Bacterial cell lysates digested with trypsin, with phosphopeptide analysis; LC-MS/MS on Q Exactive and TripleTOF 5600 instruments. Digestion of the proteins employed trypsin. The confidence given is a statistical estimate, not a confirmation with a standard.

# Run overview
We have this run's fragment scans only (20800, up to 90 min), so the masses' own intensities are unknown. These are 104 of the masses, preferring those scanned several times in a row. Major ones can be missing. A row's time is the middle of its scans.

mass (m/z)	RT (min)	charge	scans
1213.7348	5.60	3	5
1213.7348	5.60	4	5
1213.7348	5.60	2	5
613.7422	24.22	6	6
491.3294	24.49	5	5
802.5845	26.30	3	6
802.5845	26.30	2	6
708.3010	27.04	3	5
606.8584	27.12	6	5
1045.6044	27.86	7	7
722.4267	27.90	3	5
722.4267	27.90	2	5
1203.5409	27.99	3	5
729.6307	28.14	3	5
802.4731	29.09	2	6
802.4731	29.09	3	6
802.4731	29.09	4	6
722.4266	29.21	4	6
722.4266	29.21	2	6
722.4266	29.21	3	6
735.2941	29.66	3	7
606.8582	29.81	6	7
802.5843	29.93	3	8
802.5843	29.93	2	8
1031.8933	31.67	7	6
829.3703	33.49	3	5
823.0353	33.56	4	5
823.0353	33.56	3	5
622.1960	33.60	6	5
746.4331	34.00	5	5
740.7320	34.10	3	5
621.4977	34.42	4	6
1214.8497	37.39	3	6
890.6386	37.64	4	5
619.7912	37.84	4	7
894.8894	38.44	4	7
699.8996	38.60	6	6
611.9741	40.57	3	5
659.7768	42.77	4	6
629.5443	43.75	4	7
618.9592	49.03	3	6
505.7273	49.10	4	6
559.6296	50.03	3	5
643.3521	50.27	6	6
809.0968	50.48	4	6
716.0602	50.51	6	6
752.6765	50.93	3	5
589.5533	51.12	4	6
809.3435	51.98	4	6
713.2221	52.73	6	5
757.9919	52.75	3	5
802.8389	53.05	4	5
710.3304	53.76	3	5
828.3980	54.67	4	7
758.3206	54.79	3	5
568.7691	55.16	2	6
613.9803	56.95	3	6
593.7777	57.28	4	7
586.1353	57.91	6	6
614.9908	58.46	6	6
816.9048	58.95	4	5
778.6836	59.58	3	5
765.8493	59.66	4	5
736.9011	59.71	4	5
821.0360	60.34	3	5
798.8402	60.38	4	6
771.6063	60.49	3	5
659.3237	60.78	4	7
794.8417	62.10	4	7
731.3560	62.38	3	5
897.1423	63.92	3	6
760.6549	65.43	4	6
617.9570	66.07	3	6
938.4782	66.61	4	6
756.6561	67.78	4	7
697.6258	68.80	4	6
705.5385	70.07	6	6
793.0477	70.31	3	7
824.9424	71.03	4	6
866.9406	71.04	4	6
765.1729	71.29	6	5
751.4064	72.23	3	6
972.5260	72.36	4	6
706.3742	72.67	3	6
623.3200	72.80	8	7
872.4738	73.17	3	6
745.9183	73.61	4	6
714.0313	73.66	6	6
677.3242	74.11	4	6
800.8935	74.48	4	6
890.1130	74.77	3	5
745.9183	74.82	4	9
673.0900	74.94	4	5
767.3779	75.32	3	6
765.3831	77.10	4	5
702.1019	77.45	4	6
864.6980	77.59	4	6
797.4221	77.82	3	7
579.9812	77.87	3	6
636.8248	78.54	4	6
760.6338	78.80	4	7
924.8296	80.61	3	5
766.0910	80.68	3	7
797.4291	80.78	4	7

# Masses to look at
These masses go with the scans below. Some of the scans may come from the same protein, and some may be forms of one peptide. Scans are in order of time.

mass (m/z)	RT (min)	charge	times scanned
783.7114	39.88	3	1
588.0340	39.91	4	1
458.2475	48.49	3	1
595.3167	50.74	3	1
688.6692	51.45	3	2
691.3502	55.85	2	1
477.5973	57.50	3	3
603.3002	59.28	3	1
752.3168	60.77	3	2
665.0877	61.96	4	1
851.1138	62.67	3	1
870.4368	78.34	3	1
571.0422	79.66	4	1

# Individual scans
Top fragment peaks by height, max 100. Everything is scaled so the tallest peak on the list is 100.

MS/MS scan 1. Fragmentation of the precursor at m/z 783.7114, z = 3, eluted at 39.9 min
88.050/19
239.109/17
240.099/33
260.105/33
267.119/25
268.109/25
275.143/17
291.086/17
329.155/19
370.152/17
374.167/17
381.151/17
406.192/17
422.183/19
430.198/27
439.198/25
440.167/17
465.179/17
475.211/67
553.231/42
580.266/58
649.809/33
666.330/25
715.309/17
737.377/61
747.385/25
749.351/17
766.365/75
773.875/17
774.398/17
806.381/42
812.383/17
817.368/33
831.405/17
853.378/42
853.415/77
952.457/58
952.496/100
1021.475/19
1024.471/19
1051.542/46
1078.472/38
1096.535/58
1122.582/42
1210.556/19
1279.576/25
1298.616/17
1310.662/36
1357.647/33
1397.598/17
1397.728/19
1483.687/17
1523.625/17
Plausible peptides:
- ATHENIASSQGMAVVSSVSSDGSK (prob. 90%)
Fragment matches: 406.192: y4; 439.198: b4; 475.211: y5-H2O; 553.231: b5; 580.266: y6; 649.809: b13²⁺; 666.330: b6; 737.377: b7; 749.351: y8-NH3; 766.365: y8; 806.381: b8-H2O; 853.378: y9; 952.457: y10; 1021.475: b10-H2O; 1051.542: y11; 1078.472: b11-H2O; 1122.582: y12; 1298.616: b13; 1310.662: y14

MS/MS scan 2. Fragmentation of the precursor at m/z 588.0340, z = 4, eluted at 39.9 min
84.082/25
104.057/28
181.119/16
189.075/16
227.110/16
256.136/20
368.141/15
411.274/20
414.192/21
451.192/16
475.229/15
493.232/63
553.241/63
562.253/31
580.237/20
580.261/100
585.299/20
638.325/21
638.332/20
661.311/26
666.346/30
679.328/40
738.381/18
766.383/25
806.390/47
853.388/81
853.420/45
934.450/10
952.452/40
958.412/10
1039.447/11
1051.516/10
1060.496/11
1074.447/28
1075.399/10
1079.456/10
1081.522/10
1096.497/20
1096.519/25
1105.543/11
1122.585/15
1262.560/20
Same neutral mass as scan 1, in a different charge state and at about the same time. Shared peaks include scan 1's b5, y6, y9, y10 and y12.
Plausible peptides:
- ATHENIASSQGMAVVSSVSSDGSK (prob. 90%)
Fragment matches: 84.082: immonium K-NH3; 493.232: y5; 553.241: b5; 562.253: y6-H2O; 580.261: y6; 661.311: y7-H2O; 679.328: y7; 806.390: b8-H2O; 853.388: y9; 934.450: y10-H2O; 952.452: y10; 1051.516: y11; 1079.456: b11-NH3; 1096.497: b11; 1105.543: y12-NH3; 1122.585: y12

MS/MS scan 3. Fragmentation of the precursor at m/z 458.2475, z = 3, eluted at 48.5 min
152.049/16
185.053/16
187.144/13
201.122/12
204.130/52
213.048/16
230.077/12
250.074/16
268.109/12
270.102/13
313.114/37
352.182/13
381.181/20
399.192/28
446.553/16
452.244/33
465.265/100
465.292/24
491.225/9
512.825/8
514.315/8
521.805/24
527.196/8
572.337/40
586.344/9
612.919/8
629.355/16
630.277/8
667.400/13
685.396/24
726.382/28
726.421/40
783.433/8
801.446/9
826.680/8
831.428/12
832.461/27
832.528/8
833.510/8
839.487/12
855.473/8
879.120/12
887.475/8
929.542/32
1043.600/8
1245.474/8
Plausible peptides:
- DNTLPFLRPDGK (prob. 99%)
Fragment matches: 204.130: y2; 213.048: b2-NH3; 230.077: b2; 313.114: b3-H2O; 399.192: y4-NH3; 452.244: precursor-H2O³⁺; 465.265: y8²⁺; 514.315: PFLR internal; 521.805: y9²⁺; 572.337: y10²⁺; 629.355: y11²⁺; 667.400: y6-H2O; 685.396: y6; 832.461: y7

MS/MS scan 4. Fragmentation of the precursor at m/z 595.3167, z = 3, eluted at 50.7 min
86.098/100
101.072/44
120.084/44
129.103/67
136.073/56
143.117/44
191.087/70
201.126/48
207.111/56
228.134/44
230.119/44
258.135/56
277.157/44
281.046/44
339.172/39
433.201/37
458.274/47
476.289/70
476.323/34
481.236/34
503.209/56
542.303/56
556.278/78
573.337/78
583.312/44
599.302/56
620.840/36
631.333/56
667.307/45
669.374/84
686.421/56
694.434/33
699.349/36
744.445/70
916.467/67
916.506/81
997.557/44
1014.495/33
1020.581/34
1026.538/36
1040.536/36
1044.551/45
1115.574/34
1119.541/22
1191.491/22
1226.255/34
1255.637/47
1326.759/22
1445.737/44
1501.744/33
Plausible peptides:
- VDVQNLAQGDINELGAK (prob. 90%)
Fragment matches: 86.098: immonium L/I; 101.072: immonium Q; 129.103: y1-H2O; 201.126: y2-NH3; 556.278: b5; 631.333: y6; 916.467: y9; 1026.538: y10-H2O; 1044.551: y10; 1115.574: y11

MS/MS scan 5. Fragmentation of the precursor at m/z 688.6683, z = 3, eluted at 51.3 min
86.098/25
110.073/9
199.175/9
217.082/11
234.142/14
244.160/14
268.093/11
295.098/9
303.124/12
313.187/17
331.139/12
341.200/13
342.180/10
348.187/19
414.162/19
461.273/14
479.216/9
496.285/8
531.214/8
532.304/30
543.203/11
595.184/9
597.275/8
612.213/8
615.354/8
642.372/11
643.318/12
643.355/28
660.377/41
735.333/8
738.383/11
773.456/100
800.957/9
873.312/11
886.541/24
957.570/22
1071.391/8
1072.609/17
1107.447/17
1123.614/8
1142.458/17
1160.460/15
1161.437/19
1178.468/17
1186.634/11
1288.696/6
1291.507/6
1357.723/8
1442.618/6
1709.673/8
Plausible peptides:
- ESNTSEENTDAIIQAINSK (prob. 99%)
Fragment matches: 86.098: immonium L/I; 217.082: b2; 234.142: y2; 303.124: a3; 313.187: IQA internal; 348.187: y3; 414.162: b4-H2O; 461.273: y4; 532.304: y5; 660.377: y6; 773.456: y7; 873.312: b8-H2O; 886.541: y8; 957.570: y9; 1072.609: y10; 1161.437: b11-NH3; 1178.468: b11; 1291.507: b12

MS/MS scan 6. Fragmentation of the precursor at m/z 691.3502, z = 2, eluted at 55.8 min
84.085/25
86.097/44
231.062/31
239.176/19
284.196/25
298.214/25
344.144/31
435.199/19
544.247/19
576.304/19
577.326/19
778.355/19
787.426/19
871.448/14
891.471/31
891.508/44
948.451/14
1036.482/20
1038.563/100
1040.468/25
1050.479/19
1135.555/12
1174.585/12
Plausible peptides:
- DDIFSQVDTTLK (prob. 90%)
Fragment matches: 86.097: immonium L/I; 231.062: b2; 344.144: b3; 577.326: y5; 787.426: y7-NH3; 891.471: y8; 1038.563: y9

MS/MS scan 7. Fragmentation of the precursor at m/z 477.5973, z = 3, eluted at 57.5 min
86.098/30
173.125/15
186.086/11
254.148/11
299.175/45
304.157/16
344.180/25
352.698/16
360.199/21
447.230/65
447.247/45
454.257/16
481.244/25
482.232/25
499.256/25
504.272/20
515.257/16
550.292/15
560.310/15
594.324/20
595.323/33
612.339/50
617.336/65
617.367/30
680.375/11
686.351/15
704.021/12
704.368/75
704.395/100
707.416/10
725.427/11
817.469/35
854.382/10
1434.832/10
Plausible peptides:
- EALNSLVSGISNAR (prob. 55%)
- DALNSLISGISNAR (prob. 30%)
The evidence is split between these peptides.
Fragment matches for the leading candidate: 86.098: immonium L/I; 360.199: y3; 447.230: y4; 550.292: y11-H2O²⁺; 560.310: y5; 617.336: y6; 686.351: y7-H2O; 704.368: y7

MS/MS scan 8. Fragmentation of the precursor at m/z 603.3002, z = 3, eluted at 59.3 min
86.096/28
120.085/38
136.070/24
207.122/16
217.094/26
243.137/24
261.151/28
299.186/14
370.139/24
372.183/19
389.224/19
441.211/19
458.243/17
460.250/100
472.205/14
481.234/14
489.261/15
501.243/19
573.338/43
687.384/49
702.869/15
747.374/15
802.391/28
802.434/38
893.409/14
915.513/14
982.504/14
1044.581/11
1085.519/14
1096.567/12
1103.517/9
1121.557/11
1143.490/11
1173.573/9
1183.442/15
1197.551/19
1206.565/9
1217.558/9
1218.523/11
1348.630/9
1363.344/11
Plausible peptides:
- FSASLEEELDNIAQNK (prob. 90%)
Fragment matches: 86.096: immonium L/I; 217.094: b2-H2O; 261.151: y2; 372.183: y3-NH3; 458.243: y8²⁺; 460.250: y4; 472.205: ELDN internal; 573.338: y5; 687.384: y6; 802.391: y7; 1173.573: y10; 1218.523: b11-NH3; 1348.630: b12

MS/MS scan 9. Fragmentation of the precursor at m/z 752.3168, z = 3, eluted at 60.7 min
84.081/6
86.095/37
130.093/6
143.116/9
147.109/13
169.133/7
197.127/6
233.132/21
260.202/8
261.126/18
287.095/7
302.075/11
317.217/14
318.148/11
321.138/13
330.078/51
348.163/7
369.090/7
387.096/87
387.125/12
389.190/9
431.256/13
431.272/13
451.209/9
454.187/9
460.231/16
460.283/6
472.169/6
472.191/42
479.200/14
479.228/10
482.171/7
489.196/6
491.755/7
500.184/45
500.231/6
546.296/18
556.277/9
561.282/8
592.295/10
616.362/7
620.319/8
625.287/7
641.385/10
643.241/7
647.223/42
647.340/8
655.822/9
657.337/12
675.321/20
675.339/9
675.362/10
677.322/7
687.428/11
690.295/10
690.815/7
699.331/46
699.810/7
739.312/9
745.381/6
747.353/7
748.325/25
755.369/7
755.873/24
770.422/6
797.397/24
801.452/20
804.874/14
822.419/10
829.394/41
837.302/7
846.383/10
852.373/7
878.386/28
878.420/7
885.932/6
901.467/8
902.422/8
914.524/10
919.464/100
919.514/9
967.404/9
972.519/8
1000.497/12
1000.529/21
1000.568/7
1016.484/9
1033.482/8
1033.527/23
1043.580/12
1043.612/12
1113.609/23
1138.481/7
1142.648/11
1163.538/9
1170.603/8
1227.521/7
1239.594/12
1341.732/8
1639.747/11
Plausible peptides: unidentified

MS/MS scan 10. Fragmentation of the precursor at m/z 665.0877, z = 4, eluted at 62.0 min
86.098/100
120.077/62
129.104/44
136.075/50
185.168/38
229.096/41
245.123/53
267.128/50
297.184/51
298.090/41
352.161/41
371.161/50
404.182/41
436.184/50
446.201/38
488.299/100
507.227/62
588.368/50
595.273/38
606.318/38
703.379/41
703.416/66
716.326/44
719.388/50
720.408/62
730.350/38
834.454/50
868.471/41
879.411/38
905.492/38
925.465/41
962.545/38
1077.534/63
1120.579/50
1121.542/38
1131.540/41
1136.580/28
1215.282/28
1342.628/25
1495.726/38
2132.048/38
Plausible peptides:
- RFLASQMQDALFESQSVIVAC[Carbamidomethyl]EK (prob. 90%)
Fragment matches: 86.098: immonium L/I; 129.104: y1-H2O; 436.184: y3; 488.299: b4; 507.227: y4; 703.379: b6; 719.388: y6; 905.492: y8; 1077.534: b9; 1120.579: y10; 1131.540: b10-NH3

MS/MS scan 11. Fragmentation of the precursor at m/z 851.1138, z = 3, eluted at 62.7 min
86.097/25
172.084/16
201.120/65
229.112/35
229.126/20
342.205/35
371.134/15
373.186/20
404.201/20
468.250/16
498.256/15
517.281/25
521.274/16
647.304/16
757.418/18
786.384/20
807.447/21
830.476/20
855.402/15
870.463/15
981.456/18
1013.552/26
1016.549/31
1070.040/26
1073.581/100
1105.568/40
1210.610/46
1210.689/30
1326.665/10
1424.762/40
Plausible peptides:
- DLIANGDISIDTLHGGESLIINDR (prob. 90%)
Fragment matches: 86.097: immonium L/I; 201.120: a2; 342.205: b3; 517.281: y4; 830.476: y7; 870.463: y16²⁺; 1016.549: y9; 1070.040: y20²⁺; 1073.581: y10; 1105.568: y21²⁺; 1210.610: y11; 1424.762: y13

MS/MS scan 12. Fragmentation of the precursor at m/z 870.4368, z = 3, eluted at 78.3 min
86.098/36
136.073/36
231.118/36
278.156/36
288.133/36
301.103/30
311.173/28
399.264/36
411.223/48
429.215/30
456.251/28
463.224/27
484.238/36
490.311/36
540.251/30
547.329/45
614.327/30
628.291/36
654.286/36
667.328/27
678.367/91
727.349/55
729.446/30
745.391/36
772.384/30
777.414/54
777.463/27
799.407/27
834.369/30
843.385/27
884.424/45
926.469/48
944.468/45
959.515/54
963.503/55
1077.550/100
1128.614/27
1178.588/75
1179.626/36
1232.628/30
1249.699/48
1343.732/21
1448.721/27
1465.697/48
Plausible peptides:
- AGMTLGDVAQSITDATNGEVMGIVMK (prob. 90%)
Fragment matches: 86.098: immonium L/I; 278.156: y2; 490.311: y4; 547.329: y5; 678.367: y6; 727.349: b8-H2O; 944.468: b10; 963.503: y9; 1077.550: y10; 1178.588: y11; 1465.697: y14

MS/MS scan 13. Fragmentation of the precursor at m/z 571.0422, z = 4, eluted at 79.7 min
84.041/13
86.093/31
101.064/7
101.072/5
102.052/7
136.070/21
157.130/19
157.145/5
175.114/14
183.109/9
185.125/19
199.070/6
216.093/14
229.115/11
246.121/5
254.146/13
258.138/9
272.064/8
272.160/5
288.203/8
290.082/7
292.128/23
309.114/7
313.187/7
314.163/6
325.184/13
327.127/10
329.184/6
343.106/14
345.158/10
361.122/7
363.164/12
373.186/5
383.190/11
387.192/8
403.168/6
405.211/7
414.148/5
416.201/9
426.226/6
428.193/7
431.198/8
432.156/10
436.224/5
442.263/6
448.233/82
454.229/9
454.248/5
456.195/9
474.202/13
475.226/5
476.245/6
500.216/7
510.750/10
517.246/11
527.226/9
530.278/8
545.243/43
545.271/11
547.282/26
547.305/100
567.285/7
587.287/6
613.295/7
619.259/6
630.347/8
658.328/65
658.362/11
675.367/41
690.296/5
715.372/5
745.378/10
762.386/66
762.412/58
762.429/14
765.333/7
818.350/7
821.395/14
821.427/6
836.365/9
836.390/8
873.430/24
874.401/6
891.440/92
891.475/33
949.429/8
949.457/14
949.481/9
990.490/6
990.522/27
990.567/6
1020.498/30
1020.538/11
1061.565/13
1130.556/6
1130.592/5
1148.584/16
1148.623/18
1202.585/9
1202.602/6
Plausible peptides:
- AIEC[Carbamidomethyl]AIYQAISAVESQVC[Carbamidomethyl]LR (prob. 99%)
Fragment matches: 101.072: immonium Q; 272.160: AIS internal; 288.203: y2; 290.082: EC[Carbamidomethyl] internal; 313.187: QAI internal; 361.122: EC[Carbamidomethyl]A internal; 373.186: y6-NH3²⁺; 387.192: SAVE internal; 403.168: IEC[Carbamidomethyl] internal; 448.233: y3; 456.195: b4-H2O; 474.202: b4; 517.246: a5; 527.226: b5-H2O; 530.278: y4-NH3; 545.243: b5; 547.305: y4; 658.328: b6; 675.367: y5; 745.378: y6-NH3; 762.386: y6; 821.395: b7; 873.430: y7-H2O; 874.401: y7-NH3; 891.440: y7; 949.457: b8; 990.490: y8; 1020.498: b9; 1061.565: y9; 1130.556: y10-H2O; 1148.584: y10; 1202.585: b11-H2O

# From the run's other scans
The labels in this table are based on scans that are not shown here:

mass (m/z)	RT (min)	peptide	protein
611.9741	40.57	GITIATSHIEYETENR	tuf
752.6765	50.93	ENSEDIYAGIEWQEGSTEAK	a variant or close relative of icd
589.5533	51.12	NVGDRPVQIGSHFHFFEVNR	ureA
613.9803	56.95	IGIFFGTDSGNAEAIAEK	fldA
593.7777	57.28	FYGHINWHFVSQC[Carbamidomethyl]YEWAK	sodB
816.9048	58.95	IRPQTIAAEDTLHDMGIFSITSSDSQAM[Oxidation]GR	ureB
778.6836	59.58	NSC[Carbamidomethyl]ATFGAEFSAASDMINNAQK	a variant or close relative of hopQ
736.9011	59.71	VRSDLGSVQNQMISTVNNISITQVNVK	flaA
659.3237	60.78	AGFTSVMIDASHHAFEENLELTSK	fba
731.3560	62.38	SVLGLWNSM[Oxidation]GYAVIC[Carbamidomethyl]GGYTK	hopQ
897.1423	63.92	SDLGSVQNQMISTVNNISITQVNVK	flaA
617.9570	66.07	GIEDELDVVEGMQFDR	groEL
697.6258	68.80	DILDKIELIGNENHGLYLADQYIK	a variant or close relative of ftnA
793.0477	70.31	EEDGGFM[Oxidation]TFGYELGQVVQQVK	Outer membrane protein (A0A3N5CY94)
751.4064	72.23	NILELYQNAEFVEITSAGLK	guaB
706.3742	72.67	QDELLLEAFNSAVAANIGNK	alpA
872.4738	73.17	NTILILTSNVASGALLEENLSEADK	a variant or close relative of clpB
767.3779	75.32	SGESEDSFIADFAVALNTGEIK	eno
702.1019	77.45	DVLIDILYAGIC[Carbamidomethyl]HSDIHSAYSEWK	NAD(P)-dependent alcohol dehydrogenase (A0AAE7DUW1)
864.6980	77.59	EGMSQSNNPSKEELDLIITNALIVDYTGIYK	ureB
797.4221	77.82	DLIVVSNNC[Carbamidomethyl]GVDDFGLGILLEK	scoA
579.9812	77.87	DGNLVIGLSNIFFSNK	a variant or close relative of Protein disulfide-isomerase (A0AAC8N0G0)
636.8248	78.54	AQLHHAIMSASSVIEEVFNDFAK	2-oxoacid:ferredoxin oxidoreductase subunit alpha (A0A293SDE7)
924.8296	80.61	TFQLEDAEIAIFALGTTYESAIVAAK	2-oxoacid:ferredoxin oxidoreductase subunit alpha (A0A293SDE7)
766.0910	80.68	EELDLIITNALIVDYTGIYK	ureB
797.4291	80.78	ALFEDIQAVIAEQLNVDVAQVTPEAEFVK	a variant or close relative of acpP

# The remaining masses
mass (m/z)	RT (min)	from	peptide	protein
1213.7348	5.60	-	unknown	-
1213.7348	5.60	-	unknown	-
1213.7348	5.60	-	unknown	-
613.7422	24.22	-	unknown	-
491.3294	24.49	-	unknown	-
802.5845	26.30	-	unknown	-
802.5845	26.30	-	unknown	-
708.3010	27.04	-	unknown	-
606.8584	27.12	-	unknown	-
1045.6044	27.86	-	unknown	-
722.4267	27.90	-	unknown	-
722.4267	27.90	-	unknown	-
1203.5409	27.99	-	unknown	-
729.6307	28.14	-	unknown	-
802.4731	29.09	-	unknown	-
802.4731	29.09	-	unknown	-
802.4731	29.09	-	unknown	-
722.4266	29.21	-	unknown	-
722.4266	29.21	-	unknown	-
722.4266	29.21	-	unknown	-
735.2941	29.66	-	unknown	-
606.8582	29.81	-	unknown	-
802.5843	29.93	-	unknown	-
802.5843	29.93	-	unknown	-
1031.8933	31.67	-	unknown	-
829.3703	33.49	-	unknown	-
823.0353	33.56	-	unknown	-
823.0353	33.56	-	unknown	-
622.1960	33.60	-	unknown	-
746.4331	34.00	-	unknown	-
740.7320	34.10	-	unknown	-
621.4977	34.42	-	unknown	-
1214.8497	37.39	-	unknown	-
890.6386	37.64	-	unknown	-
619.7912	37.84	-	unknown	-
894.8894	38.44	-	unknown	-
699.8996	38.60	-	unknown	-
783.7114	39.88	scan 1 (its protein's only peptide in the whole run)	ATHENIASSQGMAVVSSVSSDGSK	tolB (rests on one peptide)
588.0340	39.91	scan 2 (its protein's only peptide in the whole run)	ATHENIASSQGMAVVSSVSSDGSK	tolB (rests on one peptide)
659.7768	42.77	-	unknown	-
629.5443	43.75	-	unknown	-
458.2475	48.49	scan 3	DNTLPFLRPDGK	metK
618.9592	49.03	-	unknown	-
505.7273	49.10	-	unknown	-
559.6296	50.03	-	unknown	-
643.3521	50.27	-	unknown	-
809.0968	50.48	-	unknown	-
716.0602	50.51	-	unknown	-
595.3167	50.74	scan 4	VDVQNLAQGDINELGAK	fliD
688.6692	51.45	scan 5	ESNTSEENTDAIIQAINSK	a variant or close relative of fliD
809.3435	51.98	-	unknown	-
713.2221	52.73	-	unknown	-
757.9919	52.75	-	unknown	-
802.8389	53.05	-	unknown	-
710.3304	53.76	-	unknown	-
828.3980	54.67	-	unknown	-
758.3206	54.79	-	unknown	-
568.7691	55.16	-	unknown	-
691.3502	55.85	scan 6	DDIFSQVDTTLK	fliD
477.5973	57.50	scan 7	EALNSLVSGISNAR (uncertain)	-
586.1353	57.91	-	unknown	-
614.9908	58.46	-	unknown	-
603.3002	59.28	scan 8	FSASLEEELDNIAQNK	topA
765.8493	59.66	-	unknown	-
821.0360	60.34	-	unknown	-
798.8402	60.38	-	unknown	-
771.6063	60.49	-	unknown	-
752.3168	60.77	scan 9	unknown	-
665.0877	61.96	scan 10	RFLASQMQDALFESQSVIVAC[Carbamidomethyl]EK	a variant or close relative of topA
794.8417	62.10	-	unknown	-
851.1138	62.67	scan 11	DLIANGDISIDTLHGGESLIINDR	fliD
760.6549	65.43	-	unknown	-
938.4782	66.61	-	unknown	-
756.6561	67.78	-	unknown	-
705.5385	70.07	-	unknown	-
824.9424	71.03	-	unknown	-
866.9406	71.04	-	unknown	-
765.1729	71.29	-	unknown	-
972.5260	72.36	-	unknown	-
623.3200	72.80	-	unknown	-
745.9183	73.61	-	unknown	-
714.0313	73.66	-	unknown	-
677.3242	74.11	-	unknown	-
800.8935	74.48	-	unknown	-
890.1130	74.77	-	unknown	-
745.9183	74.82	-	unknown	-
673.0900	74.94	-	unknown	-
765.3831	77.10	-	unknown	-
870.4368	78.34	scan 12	AGMTLGDVAQSITDATNGEVMGIVMK	fliD
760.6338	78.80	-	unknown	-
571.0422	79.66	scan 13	AIEC[Carbamidomethyl]AIYQAISAVESQVC[Carbamidomethyl]LR	plsX

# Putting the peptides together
- Scans 4, 5, 6, 11 and 12: 5 peptides of Flagellar hook-associated protein 2 (fliD, Q9ZL91) or of its close relatives.
- Scans 8 and 10: 2 peptides of DNA topoisomerase 1 (topA, P55991) or of its close relatives.